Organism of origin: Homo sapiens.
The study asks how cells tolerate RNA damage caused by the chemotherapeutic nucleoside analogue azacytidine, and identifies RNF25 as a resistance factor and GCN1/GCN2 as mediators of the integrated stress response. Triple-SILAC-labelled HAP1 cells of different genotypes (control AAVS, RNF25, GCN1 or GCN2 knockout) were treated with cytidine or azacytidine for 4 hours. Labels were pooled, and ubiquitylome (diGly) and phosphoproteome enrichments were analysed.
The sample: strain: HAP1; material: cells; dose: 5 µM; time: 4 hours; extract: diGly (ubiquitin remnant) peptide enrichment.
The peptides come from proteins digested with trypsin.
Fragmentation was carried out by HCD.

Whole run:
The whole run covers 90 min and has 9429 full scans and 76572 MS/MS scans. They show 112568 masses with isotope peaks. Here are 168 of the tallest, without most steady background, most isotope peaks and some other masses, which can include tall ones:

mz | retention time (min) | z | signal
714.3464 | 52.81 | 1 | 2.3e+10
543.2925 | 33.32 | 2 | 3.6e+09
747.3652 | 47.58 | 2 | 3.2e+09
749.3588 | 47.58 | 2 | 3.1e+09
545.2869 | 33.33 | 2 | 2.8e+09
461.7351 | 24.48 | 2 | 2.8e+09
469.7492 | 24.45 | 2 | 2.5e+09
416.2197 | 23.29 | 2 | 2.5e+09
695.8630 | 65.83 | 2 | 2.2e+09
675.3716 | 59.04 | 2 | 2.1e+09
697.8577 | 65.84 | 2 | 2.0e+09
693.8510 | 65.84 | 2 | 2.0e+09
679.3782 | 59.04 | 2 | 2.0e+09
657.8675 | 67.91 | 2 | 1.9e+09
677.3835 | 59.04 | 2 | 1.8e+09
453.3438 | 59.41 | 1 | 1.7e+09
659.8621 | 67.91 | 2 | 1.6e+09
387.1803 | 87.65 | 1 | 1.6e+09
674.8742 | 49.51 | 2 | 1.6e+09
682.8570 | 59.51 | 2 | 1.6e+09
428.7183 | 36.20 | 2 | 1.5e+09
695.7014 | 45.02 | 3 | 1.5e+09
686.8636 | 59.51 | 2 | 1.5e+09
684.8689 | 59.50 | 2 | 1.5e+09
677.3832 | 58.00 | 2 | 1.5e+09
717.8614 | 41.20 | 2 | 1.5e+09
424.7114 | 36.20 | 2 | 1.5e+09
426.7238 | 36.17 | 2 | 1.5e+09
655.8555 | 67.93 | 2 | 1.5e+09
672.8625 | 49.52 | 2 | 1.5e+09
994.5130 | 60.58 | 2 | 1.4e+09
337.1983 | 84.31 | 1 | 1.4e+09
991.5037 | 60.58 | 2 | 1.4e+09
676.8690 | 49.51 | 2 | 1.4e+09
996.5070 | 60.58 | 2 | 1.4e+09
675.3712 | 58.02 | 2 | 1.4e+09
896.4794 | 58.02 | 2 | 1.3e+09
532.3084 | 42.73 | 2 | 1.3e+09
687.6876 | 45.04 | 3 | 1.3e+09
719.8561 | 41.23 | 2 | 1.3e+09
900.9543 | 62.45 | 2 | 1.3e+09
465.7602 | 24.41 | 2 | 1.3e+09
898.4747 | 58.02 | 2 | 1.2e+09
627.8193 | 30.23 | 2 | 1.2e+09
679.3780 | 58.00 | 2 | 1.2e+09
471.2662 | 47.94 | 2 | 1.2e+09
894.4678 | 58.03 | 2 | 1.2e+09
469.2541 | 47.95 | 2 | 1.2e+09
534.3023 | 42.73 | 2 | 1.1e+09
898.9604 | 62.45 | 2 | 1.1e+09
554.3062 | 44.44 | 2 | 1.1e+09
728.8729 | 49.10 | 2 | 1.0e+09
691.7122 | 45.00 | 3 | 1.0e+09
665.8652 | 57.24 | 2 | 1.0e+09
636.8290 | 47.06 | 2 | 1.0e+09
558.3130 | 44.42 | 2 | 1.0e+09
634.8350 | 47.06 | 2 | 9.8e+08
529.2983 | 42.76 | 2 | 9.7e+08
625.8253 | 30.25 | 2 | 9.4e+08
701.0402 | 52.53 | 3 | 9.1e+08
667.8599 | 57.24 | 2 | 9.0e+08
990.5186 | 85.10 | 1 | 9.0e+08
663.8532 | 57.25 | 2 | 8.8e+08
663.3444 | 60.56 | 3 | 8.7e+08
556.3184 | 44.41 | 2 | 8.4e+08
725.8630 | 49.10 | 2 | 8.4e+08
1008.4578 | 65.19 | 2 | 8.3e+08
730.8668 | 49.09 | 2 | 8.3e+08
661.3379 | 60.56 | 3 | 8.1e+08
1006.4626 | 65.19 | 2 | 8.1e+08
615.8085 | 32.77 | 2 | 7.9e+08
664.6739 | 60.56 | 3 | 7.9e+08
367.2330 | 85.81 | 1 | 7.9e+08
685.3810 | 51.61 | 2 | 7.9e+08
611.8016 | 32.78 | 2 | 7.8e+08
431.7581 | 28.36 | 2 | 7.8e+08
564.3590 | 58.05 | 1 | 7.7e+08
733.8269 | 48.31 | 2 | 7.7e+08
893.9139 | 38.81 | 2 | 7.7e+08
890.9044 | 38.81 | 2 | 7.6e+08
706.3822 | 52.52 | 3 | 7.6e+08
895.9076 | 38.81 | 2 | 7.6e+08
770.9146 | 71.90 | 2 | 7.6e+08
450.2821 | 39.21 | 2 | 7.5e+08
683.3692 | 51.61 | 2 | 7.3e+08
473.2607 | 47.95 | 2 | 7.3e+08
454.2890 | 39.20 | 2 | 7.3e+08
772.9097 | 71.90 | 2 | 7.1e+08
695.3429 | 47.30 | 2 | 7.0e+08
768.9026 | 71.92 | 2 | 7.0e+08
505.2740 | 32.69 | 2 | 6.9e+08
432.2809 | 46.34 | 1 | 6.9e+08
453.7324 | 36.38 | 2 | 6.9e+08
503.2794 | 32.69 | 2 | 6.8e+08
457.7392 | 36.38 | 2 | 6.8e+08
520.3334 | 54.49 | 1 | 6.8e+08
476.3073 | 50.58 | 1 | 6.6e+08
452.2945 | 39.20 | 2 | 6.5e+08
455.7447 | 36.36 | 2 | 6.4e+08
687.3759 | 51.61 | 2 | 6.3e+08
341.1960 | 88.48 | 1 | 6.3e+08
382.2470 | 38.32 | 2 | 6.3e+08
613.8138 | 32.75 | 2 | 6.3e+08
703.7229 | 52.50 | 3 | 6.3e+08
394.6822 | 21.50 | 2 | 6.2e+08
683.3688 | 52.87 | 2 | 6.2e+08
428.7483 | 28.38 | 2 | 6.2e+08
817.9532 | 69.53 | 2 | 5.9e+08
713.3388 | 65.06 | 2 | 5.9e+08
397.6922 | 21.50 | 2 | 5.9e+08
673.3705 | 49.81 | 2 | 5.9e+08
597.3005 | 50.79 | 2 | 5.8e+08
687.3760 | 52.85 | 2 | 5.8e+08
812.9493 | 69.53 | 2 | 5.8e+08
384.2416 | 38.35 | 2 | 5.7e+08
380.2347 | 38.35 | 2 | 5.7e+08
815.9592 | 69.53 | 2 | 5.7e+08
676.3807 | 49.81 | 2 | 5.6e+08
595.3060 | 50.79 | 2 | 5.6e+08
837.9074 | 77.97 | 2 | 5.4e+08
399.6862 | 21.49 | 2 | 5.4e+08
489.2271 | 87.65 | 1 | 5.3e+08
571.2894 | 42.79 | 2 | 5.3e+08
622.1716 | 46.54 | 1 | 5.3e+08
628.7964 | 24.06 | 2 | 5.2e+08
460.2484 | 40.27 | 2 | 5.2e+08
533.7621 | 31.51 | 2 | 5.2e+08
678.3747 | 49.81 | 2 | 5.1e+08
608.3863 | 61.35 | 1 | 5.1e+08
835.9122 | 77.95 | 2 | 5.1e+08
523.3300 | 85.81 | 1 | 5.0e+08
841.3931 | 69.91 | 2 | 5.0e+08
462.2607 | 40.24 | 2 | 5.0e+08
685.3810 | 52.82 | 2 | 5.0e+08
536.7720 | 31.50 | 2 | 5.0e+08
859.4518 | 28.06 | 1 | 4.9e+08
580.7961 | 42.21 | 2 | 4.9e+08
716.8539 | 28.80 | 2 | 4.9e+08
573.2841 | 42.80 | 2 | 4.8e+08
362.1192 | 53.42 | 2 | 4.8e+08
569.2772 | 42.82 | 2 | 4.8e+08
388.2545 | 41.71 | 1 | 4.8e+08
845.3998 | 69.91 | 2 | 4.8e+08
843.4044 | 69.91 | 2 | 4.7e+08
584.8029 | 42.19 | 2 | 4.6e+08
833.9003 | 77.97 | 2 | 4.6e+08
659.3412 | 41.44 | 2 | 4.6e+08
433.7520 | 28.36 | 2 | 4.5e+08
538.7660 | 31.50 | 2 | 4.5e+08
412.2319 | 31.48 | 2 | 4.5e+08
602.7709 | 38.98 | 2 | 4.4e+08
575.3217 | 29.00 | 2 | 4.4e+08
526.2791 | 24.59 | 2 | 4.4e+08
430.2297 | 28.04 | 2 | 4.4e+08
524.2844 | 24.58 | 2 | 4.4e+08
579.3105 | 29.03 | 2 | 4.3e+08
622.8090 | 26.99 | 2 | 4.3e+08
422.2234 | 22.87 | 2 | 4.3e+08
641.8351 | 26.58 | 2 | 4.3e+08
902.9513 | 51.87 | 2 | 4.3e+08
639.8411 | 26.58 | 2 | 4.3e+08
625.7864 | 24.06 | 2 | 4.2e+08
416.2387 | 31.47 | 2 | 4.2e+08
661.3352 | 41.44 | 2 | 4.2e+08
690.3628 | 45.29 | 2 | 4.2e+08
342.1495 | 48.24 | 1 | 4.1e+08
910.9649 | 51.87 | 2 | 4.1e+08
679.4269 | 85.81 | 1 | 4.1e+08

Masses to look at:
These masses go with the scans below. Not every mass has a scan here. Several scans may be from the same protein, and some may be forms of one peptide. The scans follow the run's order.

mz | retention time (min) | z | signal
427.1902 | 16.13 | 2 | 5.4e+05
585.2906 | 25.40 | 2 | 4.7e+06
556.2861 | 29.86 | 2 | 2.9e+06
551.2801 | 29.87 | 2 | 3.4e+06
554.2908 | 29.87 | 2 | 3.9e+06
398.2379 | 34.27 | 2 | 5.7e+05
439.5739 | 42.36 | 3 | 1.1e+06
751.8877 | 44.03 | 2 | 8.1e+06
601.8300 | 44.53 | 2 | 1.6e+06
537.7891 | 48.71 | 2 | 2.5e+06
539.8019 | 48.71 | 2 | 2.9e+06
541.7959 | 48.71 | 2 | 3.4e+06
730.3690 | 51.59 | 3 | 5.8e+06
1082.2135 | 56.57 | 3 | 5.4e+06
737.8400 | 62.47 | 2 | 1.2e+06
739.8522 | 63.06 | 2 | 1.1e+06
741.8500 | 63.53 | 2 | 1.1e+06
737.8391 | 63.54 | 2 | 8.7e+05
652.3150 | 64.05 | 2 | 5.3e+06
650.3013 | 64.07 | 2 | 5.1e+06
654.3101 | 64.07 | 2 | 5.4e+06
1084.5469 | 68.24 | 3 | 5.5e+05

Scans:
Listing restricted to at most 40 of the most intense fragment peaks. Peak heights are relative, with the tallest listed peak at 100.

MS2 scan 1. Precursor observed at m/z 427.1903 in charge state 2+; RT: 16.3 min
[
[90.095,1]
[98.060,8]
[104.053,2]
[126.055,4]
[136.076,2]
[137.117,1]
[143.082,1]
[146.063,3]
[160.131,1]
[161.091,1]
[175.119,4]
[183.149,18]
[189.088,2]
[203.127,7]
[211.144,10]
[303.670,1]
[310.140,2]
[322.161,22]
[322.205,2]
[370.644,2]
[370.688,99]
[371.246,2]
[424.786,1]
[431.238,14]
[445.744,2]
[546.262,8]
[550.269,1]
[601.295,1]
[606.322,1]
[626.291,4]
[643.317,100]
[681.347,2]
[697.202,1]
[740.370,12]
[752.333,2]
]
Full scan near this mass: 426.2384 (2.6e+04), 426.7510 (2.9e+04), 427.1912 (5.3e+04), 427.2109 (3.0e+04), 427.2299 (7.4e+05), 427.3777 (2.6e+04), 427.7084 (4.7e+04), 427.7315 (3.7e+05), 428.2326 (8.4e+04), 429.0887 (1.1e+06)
Assignment: unknown

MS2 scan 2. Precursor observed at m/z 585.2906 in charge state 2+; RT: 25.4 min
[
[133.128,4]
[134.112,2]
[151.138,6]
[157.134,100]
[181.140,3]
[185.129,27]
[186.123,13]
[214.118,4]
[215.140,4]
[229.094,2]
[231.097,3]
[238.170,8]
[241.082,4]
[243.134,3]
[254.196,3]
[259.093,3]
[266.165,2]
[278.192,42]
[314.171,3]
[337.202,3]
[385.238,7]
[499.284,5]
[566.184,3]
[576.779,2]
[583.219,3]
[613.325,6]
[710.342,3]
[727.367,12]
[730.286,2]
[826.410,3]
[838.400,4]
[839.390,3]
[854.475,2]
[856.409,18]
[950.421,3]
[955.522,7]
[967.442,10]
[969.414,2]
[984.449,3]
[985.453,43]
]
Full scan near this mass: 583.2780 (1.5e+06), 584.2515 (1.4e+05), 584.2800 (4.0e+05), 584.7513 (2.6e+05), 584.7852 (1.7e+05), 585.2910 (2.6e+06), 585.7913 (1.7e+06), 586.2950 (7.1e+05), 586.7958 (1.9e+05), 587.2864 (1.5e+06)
Assignment: AIEENNNFSK(+4) - 50%; or ALEENNNFSK(+4) - 50%
Leucine and isoleucine cannot be told apart here.
Marked peaks, assuming the first: {"a2": 157.13, "y8": 985.45, "b2": 185.13, "y7": 856.41, "y6": 727.37, "y8-18": 967.44, "y2": 238.17, "y3": 385.24, "y5": 613.33, "y1": 151.14, "y4": 499.28, "y7-18": 838.40, "IE-28 internal": 215.14, "EE-18 internal": 241.08, "y1-18": 133.13, "y6-17": 710.34, "b3": 314.17, "IE internal": 243.13, "y7-17": 839.39, "EE internal": 259.09, "EE-28 internal": 231.10, "NN internal": 229.09, "y1-17": 134.11, "precursor-17^2": 576.78}

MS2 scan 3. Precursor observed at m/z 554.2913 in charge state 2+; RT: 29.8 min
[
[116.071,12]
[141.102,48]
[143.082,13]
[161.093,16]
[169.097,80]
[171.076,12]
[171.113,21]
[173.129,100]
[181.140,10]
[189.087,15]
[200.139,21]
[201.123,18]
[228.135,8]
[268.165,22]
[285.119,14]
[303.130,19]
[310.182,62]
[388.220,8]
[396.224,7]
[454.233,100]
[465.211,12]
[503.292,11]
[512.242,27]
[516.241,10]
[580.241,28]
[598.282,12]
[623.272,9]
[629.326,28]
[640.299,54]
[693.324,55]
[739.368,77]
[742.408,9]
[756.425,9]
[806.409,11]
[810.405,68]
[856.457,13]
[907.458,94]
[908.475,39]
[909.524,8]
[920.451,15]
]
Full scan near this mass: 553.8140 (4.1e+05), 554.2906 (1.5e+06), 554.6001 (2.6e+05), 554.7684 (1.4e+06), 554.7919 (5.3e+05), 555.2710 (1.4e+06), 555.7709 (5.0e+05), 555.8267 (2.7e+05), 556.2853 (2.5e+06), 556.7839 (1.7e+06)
Assignment: SLPAVQSDER(+6) - 99%
Marked peaks: {"a2": 173.13, "y8^2": 454.23, "y8": 907.46, "PA internal": 169.10, "y6": 739.37, "y7": 810.41, "y2": 310.18, "y5": 640.30, "PA-28 internal": 141.10, "y4": 512.24, "PAV internal": 268.17, "VQ-28 internal": 200.14, "AV internal": 171.11, "b2": 201.12, "PAVQSD internal": 598.28, "y1": 181.14, "y5-17": 623.27, "VQ internal": 228.14, "PAVQ internal": 396.22}

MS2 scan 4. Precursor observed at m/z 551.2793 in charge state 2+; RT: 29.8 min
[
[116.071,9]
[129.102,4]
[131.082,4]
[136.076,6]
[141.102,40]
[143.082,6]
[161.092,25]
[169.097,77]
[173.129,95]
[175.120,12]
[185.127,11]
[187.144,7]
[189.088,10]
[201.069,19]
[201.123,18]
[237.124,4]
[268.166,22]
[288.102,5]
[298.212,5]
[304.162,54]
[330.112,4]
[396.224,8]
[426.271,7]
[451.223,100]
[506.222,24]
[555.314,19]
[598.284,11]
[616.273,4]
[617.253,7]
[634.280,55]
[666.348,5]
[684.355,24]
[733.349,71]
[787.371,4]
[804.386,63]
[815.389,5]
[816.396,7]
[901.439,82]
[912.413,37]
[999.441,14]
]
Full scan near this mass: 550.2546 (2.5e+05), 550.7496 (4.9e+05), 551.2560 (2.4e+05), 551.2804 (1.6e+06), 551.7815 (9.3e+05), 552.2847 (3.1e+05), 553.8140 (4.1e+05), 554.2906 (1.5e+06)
Compared with scan 3, this peptide measures about 6.02 Da lighter. The peaks in common include that scan's b2. Shifted by that mass: scan 3's y1 to 175.12, y2 to 304.16, y4 to 506.22, y5 to 634.28, y6 to 733.35.
Assignment: SLPAVQSDER - 99%
Marked peaks: {"y8^2": 451.22, "a2": 173.13, "y8": 901.44, "PA internal": 169.10, "y6": 733.35, "y7": 804.39, "y5": 634.28, "y2": 304.16, "PA-28 internal": 141.10, "y4": 506.22, "PAV internal": 268.17, "b2": 201.12, "y1": 175.12, "PAVQSD internal": 598.28, "PAVQ internal": 396.22, "y5-17": 617.25, "b7-17": 666.35, "y5-18": 616.27}

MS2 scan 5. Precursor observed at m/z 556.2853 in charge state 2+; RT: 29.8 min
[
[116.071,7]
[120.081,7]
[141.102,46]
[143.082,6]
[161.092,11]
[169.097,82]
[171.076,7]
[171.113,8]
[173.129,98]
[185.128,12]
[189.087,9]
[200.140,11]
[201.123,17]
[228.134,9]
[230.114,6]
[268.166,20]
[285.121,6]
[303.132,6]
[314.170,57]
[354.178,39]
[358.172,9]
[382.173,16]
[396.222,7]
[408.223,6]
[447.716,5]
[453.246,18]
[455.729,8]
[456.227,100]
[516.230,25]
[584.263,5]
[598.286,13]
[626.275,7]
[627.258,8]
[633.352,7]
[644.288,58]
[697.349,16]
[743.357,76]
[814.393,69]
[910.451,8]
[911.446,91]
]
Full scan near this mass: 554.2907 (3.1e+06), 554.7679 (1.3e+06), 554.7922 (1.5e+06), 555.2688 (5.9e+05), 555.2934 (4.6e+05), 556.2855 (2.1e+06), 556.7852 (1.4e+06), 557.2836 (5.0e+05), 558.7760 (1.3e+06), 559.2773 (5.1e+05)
Compared with scan 4, the neutral mass is about 10.01 Da heavier. Shared peaks include that scan's b2. Shifted by that mass: scan 4's y1 to 185.13, y2 to 314.17, y4 to 516.23, y5 to 644.29, y6 to 743.36.
Assignment: SLPAVQSDER(+10) - 99%
Marked peaks: {"y8^2": 456.23, "a2": 173.13, "y8": 911.45, "PA internal": 169.10, "y6": 743.36, "y7": 814.39, "y5": 644.29, "y2": 314.17, "PA-28 internal": 141.10, "y4": 516.23, "PAV internal": 268.17, "b2": 201.12, "PAVQSD internal": 598.29, "y1": 185.13, "VQ-28 internal": 200.14, "VQ internal": 228.13, "AV internal": 171.11, "y5-17": 627.26, "y5-18": 626.28, "PAVQ internal": 396.22, "y8-17^2": 447.72}

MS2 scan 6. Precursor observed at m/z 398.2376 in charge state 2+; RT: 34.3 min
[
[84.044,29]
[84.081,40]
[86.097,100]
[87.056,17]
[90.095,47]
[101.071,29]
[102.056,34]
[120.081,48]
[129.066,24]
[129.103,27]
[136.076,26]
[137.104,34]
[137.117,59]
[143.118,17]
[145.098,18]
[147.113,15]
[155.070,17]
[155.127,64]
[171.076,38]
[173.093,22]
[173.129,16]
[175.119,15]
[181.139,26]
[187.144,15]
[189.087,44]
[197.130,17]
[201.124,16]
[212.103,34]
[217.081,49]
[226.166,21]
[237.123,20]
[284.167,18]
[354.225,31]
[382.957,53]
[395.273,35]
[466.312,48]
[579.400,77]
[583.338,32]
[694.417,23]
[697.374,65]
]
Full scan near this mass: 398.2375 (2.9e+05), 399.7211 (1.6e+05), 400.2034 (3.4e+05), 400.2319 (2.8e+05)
Assignment: TDLATLR(+6) - 99%
Marked peaks: {"imm L/I": 86.10, "y5": 579.40, "b2": 217.08, "y4": 466.31, "a2": 189.09, "y3": 395.27, "y1": 181.14, "y6": 694.42}

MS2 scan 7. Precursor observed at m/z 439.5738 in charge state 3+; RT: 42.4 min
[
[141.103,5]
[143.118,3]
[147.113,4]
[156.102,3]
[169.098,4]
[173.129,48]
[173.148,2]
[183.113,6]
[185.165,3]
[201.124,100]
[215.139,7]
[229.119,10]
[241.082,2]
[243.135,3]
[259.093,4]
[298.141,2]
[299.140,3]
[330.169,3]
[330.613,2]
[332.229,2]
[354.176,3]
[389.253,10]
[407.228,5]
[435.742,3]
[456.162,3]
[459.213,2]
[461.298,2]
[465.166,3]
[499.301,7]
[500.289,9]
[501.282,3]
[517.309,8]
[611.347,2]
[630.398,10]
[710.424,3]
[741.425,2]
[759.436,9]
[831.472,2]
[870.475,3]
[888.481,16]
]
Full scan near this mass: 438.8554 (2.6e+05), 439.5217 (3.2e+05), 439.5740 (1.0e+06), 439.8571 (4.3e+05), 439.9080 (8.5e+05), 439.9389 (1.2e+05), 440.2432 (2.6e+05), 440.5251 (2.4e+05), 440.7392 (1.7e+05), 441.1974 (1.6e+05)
Assignment: DLSLEEIQK(gg)K - 98%
Marked peaks: {"a2": 201.12, "y6": 888.48, "b2": 229.12, "y2": 389.25, "y4": 630.40, "y3-17": 500.29, "y5": 759.44, "y3": 517.31, "LE-28 internal": 215.14, "y3-18": 499.30, "y1": 147.11, "EE internal": 259.09, "LE internal": 243.14, "SLE internal": 330.17, "y6-18": 870.48, "y6-18^2": 435.74, "y7^2": 501.28, "b3-18": 298.14, "y5-18": 741.43, "EE-18 internal": 241.08, "SLEE internal": 459.21}

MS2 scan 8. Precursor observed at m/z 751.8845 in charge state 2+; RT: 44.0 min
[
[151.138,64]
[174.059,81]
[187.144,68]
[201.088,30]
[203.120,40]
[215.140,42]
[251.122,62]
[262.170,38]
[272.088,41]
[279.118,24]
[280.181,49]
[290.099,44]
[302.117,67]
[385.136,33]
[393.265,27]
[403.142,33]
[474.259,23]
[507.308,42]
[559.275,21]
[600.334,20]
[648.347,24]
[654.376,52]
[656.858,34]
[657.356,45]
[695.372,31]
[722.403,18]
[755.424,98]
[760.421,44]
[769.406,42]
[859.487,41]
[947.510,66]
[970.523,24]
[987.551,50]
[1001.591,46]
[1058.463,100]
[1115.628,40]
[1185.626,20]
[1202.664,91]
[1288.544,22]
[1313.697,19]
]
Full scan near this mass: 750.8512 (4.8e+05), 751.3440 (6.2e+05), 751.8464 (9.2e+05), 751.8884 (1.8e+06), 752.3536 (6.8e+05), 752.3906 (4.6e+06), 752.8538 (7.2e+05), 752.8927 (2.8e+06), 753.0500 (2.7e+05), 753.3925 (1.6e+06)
Assignment: (ac)-ASSDIQVK(gg)ELEK - 75%; or (ac)-ASSDIQVKELEK(gg) - 15%
The site of the modification is ambiguous.
Marked peaks, assuming the first: {"y7": 987.55, "y5": 760.42, "y6": 859.49, "b4-18": 385.14, "b4": 403.14, "y11^2": 695.37, "b2": 201.09, "y7-17": 970.52}

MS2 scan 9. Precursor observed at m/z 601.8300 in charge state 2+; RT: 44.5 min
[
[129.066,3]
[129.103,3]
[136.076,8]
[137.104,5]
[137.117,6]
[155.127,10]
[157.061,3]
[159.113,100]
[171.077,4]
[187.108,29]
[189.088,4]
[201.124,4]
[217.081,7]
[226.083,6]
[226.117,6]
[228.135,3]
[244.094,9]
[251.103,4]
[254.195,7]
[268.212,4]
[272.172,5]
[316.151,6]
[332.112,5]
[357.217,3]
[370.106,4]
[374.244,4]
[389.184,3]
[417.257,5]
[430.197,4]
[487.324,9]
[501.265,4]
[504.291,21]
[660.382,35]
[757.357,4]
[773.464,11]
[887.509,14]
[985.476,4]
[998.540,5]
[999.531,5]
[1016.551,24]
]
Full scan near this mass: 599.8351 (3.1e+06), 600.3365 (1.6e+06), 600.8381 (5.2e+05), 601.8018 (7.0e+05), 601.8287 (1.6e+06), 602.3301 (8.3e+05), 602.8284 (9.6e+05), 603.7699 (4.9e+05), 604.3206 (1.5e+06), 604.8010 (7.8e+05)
Assignment: SVENLGVSYVK(+8) - 99%
Marked peaks: {"a2": 159.11, "y6": 660.38, "b2": 187.11, "y9": 1016.55, "y4": 504.29, "y8": 887.51, "y7": 773.46, "y1": 155.13, "EN internal": 244.09, "imm Y": 136.08, "y2": 254.20, "EN-18 internal": 226.08, "b3": 316.15, "y1-18": 137.12, "y9-17": 999.53, "y9-18": 998.54, "y3": 417.26, "SY internal": 251.10, "b4": 430.20, "NL internal": 228.14}

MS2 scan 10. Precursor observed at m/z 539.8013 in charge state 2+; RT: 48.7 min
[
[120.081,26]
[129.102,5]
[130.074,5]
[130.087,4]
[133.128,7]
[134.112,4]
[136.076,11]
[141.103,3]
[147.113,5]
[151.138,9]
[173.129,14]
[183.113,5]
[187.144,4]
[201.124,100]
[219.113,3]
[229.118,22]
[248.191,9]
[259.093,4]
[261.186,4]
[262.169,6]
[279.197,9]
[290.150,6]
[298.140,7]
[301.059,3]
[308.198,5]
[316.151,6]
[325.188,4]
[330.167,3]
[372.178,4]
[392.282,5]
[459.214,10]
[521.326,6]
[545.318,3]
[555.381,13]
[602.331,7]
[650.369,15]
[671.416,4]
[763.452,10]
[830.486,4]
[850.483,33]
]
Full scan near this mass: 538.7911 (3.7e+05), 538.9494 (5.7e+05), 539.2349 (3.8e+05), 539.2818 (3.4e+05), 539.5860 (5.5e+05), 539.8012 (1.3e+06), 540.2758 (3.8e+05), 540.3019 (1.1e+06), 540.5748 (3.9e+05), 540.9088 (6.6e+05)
Against scan 7, the neutral mass is about 238.11 Da lighter. Recurring here: that scan's b2. Shifted by that mass: that scan's y2 to 151.14 (y1 here), y3 to 279.20 (y2 here), y4 to 392.28 (y3 here), y5 to 521.33 (y4 here), y6 to 650.37 (y5 here).
Assignment: DLSLEEIQK(+4) - 99%
Marked peaks: {"a2": 201.12, "y7": 850.48, "b2": 229.12, "y5": 650.37, "y6": 763.45, "y2": 279.20, "y1": 151.14, "b3-18": 298.14, "y1-18": 133.13, "b3": 316.15, "y4": 521.33, "y2-17": 262.17, "y3": 392.28, "EE internal": 259.09, "LEE internal": 372.18, "y2-18": 261.19, "y1-17": 134.11, "SLE internal": 330.17}

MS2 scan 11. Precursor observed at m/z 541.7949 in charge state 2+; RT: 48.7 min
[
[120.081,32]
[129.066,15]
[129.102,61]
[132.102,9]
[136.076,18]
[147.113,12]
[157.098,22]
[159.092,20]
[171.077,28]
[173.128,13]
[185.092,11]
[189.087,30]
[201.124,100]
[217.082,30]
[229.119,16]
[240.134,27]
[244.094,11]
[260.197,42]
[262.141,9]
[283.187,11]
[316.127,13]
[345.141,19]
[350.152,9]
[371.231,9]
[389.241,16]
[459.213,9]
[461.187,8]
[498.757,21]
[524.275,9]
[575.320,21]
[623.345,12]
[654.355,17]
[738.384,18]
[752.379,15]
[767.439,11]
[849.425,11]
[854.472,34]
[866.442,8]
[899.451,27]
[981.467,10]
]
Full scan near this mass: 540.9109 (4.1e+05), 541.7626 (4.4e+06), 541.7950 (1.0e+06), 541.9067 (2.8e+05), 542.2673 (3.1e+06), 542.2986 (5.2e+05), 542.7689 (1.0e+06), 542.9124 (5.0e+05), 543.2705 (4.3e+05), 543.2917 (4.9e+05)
Compared with scan 10, this peptide measures about 3.99 Da heavier. The peaks in common include that scan's b2. Moved by the same mass: that scan's y2 to 283.19, y5 to 654.36, y6 to 767.44, y7 to 854.47.
Assignment: DLSLEEIQK(+8) - 70%
Marked peaks: {"a2": 201.12, "y7": 854.47, "y5": 654.36, "b2": 229.12, "y2": 283.19, "y6": 767.44}

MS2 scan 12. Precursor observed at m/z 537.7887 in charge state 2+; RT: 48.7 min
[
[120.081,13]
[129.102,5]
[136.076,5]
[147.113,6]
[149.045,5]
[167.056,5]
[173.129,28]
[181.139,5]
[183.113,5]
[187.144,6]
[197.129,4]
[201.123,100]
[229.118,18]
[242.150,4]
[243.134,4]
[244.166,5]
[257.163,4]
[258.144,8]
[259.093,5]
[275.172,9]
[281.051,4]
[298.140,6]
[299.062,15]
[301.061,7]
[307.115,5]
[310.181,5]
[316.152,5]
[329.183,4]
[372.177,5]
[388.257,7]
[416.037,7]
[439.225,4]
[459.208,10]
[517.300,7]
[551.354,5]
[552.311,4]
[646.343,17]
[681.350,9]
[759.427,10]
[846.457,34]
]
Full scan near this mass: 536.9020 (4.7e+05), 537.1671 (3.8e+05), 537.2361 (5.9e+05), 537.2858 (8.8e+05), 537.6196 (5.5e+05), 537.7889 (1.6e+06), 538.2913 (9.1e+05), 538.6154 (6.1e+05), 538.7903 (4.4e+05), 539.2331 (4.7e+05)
Against scan 10, this peptide measures about 4.03 Da lighter. Shared peaks include scan 10's b2 and b3. Shifted by that mass: that scan's y1 to 147.11, y2 to 275.17, y3 to 388.26, y4 to 517.30, y5 to 646.34.
Assignment: DLSLEEIQK - 99%
Marked peaks: {"a2": 201.12, "y7": 846.46, "b2": 229.12, "y5": 646.34, "y6": 759.43, "SLEE internal": 459.21, "y2": 275.17, "y2-17": 258.14, "y4": 517.30, "y3": 388.26, "b3-18": 298.14, "y1": 147.11, "b3": 316.15, "y1-18": 129.10, "EE internal": 259.09, "LEE internal": 372.18, "y2-18": 257.16, "IQ internal": 242.15, "LE internal": 243.13}

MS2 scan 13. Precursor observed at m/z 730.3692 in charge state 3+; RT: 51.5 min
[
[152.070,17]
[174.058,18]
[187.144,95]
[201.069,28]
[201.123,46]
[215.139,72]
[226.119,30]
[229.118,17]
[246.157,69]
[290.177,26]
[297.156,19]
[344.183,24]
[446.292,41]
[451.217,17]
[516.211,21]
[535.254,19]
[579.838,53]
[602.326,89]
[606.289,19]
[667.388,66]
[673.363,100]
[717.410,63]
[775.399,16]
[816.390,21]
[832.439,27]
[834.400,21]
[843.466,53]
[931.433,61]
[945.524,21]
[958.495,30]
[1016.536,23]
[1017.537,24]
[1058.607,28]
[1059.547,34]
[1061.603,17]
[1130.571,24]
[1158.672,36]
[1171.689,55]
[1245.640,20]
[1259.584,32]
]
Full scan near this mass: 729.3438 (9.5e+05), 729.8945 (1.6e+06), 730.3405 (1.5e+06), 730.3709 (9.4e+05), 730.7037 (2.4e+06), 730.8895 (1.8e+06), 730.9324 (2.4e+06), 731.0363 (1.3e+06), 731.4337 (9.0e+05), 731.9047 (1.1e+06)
Assignment: EVK(gg)YEAPQATDGLAGALDAR - 90%
Marked peaks: {"y7": 673.36, "y6": 602.33, "y2": 246.16, "y9": 843.47, "a2": 201.12, "y11": 1059.55, "y10": 958.50, "y12": 1130.57, "b6": 834.40, "b6-18": 816.39, "APQ internal": 297.16, "K(gg)YEA internal": 606.29, "K(gg)YE internal": 535.25, "b2": 229.12}

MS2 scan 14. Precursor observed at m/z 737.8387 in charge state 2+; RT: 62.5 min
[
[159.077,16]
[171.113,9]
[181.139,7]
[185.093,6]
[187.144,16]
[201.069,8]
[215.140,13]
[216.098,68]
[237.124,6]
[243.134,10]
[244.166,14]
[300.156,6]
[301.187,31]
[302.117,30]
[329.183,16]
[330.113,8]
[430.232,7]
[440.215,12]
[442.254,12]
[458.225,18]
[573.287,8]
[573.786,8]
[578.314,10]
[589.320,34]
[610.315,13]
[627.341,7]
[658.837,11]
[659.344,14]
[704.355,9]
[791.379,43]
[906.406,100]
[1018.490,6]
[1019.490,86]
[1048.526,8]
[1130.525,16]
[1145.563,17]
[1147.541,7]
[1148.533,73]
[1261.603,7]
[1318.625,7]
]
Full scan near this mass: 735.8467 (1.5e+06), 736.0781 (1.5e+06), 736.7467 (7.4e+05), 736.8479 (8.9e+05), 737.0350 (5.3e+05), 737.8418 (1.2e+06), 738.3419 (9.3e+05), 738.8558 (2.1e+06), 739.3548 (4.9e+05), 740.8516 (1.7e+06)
Assignment: TC[+125.0477]PSC[+125.0477]GITFAPK - 90%
Marked peaks: {"a2": 302.12, "y10": 1145.56, "y2": 244.17, "y10^2": 573.29, "y10^2 M+1": 573.79, "b2": 330.11, "y9": 1048.53}

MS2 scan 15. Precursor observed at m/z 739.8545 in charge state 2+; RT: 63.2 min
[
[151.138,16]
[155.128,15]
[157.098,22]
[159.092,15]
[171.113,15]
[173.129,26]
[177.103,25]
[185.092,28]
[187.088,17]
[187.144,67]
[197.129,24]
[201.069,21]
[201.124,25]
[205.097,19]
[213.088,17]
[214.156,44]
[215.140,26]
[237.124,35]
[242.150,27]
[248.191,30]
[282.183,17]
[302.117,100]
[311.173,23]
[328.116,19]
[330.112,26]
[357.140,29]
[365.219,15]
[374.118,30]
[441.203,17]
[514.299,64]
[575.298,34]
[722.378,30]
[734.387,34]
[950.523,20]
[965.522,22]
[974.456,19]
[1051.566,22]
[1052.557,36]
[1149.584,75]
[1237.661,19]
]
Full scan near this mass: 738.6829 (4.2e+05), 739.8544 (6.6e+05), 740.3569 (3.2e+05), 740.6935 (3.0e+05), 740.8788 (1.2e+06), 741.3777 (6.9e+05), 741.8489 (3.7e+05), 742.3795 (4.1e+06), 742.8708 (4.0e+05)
Assignment: TC[+125.0477]PSC[+125.0477]GITFAPK[+4.0251] - 50%
Marked peaks: {"a2": 302.12, "y10": 1149.58, "y9": 1052.56, "y10^2": 575.30, "y2": 248.19, "b2": 330.11, "y8": 965.52, "y1": 151.14}

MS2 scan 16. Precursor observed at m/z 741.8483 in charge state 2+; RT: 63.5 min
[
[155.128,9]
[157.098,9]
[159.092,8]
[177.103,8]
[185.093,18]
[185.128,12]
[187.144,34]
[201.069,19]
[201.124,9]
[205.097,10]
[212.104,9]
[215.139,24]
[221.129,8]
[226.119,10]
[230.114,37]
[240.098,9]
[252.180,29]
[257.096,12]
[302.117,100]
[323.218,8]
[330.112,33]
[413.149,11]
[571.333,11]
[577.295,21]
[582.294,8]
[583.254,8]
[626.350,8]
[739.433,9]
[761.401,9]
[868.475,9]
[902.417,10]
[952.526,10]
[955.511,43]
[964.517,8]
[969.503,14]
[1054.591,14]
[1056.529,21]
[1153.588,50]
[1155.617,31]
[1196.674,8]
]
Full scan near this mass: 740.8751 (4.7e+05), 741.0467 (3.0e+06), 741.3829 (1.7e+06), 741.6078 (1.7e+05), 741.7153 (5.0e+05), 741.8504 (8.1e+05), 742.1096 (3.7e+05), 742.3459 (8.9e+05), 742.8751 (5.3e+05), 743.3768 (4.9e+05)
Compared with scan 14, this peptide measures about 8.02 Da heavier. The peaks in common include that scan's b2. Shifted by that mass, divided by the ion's charge: scan 14's y2 to 252.18, y9 to 1056.53, y10 to 1153.59, y10^2 to 577.30.
Assignment: TC[+125.0477]PSC[+125.0477]GITFAPK[+8.0142] - 90%
Marked peaks: {"a2": 302.12, "y10": 1153.59, "IT-28 internal": 187.14, "b2": 330.11, "y2": 252.18, "IT internal": 215.14, "y10^2": 577.30, "y9": 1056.53, "PS internal": 185.09, "y8": 969.50, "C[+125.0477]PS internal": 413.15, "y5": 571.33, "y1": 155.13, "PS-28 internal": 157.10, "y3": 323.22, "PSC[+125.0477]GI internal": 583.25}

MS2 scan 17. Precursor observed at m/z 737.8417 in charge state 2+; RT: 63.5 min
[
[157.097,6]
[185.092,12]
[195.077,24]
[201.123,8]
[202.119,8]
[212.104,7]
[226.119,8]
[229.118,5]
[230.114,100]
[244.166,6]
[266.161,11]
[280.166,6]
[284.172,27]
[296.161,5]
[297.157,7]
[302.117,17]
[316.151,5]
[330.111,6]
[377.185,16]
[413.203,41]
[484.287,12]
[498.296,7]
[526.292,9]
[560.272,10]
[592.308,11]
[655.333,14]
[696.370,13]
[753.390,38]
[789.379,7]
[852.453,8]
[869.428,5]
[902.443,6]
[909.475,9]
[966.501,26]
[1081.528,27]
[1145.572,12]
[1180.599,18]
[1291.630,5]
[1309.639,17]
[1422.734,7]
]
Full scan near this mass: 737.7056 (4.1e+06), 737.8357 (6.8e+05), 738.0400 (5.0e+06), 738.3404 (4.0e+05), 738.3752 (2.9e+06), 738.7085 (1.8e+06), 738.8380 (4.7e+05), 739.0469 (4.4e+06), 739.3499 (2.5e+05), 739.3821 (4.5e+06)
The same precursor as scan 14. Recurring here: scan 14's b2, y2 and y10.
Assignment: TC[+125.0477]PSC[+125.0477]GITFAPK - 60%
Marked peaks: {"a2": 302.12, "y10": 1145.57, "y2": 244.17, "b2": 330.11}
Probably mixed in: TQFPSLDIEVDGGVGPDTVHK (3+, m/z 737.71): b2 230.11, y2 284.17, y4 484.29, y6 696.37, y7 753.39, b7 789.38, y8 852.45, y9 909.48, y10 966.50, y11 1081.53, y12 1180.60, y13 1309.64

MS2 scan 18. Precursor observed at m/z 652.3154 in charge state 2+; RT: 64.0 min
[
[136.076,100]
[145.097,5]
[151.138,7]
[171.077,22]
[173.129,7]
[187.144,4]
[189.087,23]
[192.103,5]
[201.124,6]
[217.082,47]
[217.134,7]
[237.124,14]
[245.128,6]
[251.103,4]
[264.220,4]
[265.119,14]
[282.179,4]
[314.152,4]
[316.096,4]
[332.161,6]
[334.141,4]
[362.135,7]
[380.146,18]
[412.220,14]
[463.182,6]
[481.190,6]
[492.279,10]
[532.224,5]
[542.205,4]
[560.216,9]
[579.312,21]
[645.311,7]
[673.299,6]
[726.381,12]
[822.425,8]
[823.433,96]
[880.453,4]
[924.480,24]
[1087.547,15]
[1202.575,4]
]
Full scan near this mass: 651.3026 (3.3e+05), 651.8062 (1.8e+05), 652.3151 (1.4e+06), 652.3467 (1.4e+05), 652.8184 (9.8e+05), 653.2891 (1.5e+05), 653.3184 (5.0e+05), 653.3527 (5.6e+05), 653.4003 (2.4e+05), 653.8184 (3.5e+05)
Assignment: TDYTPFSC[+125.0477]LK[+4.0251] - 90%
Marked peaks: {"imm Y": 136.08, "y6": 823.43, "b2": 217.08, "y7": 924.48, "a2": 189.09, "y4": 579.31, "b3": 380.15, "y8": 1087.55, "y6^2": 412.22, "YT internal": 265.12, "YT-28 internal": 237.12, "y5": 726.38, "y3": 492.28, "PFSC[+125.0477] internal": 560.22, "PF-28 internal": 217.13, "y1": 151.14, "b3-18": 362.14, "PFS internal": 332.16, "PF internal": 245.13, "PFSC[+125.0477]L internal": 673.30, "b4": 481.19, "b4-18": 463.18, "PFS-18 internal": 314.15, "y2": 264.22, "SC[+125.0477] internal": 316.10, "y9": 1202.58}

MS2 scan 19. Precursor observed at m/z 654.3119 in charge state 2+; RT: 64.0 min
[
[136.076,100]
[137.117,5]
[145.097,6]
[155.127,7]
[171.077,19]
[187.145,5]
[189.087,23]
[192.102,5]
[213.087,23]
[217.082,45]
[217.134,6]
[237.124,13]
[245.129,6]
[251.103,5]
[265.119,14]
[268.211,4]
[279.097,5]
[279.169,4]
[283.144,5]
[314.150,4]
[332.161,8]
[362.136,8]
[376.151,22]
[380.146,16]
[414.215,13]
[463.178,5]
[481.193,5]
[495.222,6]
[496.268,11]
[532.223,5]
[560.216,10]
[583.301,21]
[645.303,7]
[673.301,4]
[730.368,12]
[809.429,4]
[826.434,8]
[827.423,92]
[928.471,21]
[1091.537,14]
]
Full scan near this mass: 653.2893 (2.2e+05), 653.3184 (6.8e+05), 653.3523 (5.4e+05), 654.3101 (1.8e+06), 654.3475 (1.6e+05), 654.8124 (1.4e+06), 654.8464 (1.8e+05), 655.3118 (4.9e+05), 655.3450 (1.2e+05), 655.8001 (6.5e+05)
Against scan 18, the neutral mass is about 3.99 Da heavier. Recurring here: that scan's b2, b3 and b4. Shifted by that mass: that scan's y1 to 155.13, y2 to 268.21, y3 to 496.27, y4 to 583.30, y5 to 730.37.
Assignment: TDYTPFSC[+125.0477]LK[+8.0142] - 90%
Marked peaks: {"imm Y": 136.08, "y6": 827.42, "b2": 217.08, "a2": 189.09, "y4": 583.30, "y7": 928.47, "b3": 380.15, "y8": 1091.54, "YT internal": 265.12, "y6^2": 414.22, "YT-28 internal": 237.12, "y5": 730.37, "y3": 496.27, "PFSC[+125.0477] internal": 560.22, "PFS internal": 332.16, "b3-18": 362.14, "y1": 155.13, "precursor-18^2": 645.30, "PF internal": 245.13, "PF-28 internal": 217.13, "DY internal": 279.10, "y1-18": 137.12, "b4": 481.19, "DY-28 internal": 251.10, "PFSC[+125.0477]L internal": 673.30, "PFS-18 internal": 314.15, "y2": 268.21}

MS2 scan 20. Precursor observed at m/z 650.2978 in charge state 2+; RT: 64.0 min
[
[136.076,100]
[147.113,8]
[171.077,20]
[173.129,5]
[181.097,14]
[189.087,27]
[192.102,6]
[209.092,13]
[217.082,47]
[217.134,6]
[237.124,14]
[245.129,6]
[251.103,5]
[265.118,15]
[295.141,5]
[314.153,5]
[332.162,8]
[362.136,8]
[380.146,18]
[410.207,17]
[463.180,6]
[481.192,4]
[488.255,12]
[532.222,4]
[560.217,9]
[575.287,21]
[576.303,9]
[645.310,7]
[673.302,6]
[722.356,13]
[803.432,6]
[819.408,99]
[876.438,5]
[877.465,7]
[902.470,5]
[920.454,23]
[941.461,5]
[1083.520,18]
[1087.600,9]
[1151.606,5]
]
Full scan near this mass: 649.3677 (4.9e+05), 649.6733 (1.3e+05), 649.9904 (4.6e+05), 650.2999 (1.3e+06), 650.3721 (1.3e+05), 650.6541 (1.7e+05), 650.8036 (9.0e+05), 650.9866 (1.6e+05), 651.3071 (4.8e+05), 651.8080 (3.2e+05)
Against scan 18, the neutral mass is about 4.04 Da lighter. The peaks in common include that scan's b2, b3 and b4. Moved by the same mass, divided by the ion's charge: scan 18's y3 to 488.26, y4 to 575.29, y5 to 722.36, y6 to 819.41, y6^2 to 410.21.
Assignment: TDYTPFSC[+125.0477]LK - 90%
Marked peaks: {"imm Y": 136.08, "y6": 819.41, "b2": 217.08, "a2": 189.09, "y7": 920.45, "y4": 575.29, "b3": 380.15, "y8": 1083.52, "y6^2": 410.21, "YT internal": 265.12, "YT-28 internal": 237.12, "y5": 722.36, "y3": 488.26, "PFSC[+125.0477] internal": 560.22, "PFS internal": 332.16, "b3-18": 362.14, "y1": 147.11, "PF-28 internal": 217.13, "b4-18": 463.18, "PFSC[+125.0477]L internal": 673.30, "PF internal": 245.13, "PFS-18 internal": 314.15, "b4": 481.19}

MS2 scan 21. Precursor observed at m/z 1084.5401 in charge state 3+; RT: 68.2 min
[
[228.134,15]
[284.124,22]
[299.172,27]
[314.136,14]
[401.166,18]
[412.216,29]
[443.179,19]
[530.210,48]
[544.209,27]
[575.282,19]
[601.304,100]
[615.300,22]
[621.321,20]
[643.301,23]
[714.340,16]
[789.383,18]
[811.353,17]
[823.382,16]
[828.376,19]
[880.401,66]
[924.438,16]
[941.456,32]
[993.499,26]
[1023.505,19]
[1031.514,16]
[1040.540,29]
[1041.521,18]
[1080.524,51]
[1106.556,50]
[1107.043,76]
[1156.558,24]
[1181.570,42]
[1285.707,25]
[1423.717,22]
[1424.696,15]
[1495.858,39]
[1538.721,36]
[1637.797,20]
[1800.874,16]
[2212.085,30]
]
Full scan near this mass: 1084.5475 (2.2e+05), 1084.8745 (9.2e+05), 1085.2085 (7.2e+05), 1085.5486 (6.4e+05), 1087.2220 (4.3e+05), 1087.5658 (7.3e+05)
Assignment: SPTDEIANLVPSVQYVDK(gg)TSLGSDSSTQAK - 99%
Marked peaks: {"y9": 880.40, "y11": 1080.52, "y20^2": 1106.56, "b5": 530.21, "y12": 1181.57, "y14": 1538.72, "b9": 941.46, "y20": 2212.09, "b10": 1040.54, "IAN internal": 299.17, "y10": 993.50, "b6": 643.30, "y13": 1423.72, "a6": 615.30, "y6": 621.32, "y15": 1637.80, "PTDE internal": 443.18, "b10-17": 1023.51, "b8": 828.38, "PSVQY internal": 575.28, "b4": 401.17, "b8-17": 811.35, "b7": 714.34, "y16": 1800.87, "b9-17": 924.44, "y8": 823.38, "NL internal": 228.13, "PTD internal": 314.14}

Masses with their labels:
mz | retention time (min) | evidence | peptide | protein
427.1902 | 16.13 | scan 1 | unassigned | -
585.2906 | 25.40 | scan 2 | AIEENNNFSK(+4) (I or L uncertain) | STMN1 (or a close relative)
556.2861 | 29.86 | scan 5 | SLPAVQSDER(+10) | PRIM2
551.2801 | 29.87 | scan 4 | SLPAVQSDER | PRIM2
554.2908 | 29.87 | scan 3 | SLPAVQSDER(+6) | PRIM2
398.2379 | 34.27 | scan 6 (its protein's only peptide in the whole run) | TDLATLR(+6) | RND2 (rests on one peptide)
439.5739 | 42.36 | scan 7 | DLSLEEIQK(gg)K | STMN1 (or a close relative)
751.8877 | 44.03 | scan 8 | (ac)-ASSDIQVK(gg)ELEK (site uncertain) | STMN1
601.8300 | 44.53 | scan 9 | SVENLGVSYVK(+8) | PRIM2
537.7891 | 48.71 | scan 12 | DLSLEEIQK | STMN1 (or a close relative)
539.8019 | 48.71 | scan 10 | DLSLEEIQK(+4) | STMN1 (or a close relative)
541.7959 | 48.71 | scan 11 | DLSLEEIQK(+8) (uncertain) | STMN1 (or a close relative), if the peptide is right
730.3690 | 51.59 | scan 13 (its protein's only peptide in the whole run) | EVK(gg)YEAPQATDGLAGALDAR | TOM1 (rests on one peptide)
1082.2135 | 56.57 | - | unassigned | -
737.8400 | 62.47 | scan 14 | TC[+125.0477]PSC[+125.0477]GITFAPK | ADCY9
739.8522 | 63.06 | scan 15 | TC[+125.0477]PSC[+125.0477]GITFAPK[+4.0251] (only a guess) | ADCY9, if the peptide is right
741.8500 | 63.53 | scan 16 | TC[+125.0477]PSC[+125.0477]GITFAPK[+8.0142] | ADCY9
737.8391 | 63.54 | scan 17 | TC[+125.0477]PSC[+125.0477]GITFAPK (uncertain) | ADCY9, if the peptide is right
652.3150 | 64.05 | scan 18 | TDYTPFSC[+125.0477]LK[+4.0251] | PRIM2
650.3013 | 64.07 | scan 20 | TDYTPFSC[+125.0477]LK | PRIM2
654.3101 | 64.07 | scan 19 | TDYTPFSC[+125.0477]LK[+8.0142] | PRIM2
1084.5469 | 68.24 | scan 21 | SPTDEIANLVPSVQYVDK(gg)TSLGSDSSTQAK | ADCY9

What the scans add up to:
- Scans 2, 7, 8, 10 and 12: 4 peptides of Stathmin (STMN1, P16949). These scans cover residues 2-13, 44-53 and 86-95 of its 149 residues. 3 of the peptides could also come from a close relative. Scan 11 may belong here too.
- Scans 3, 4, 5, 9, 18, 19 and 20: 3 peptides of DNA primase large subunit (PRIM2, P49643). These scans cover residues 55-65, 236-245 and 360-369 of its 509 residues.
- Scans 14, 16 and 21: 2 peptides of Adenylate cyclase type 9 (ADCY9, O60503). These scans cover residues 629-640 and 1273-1302 of its 1353 residues. Scans 15 and 17 may belong here too.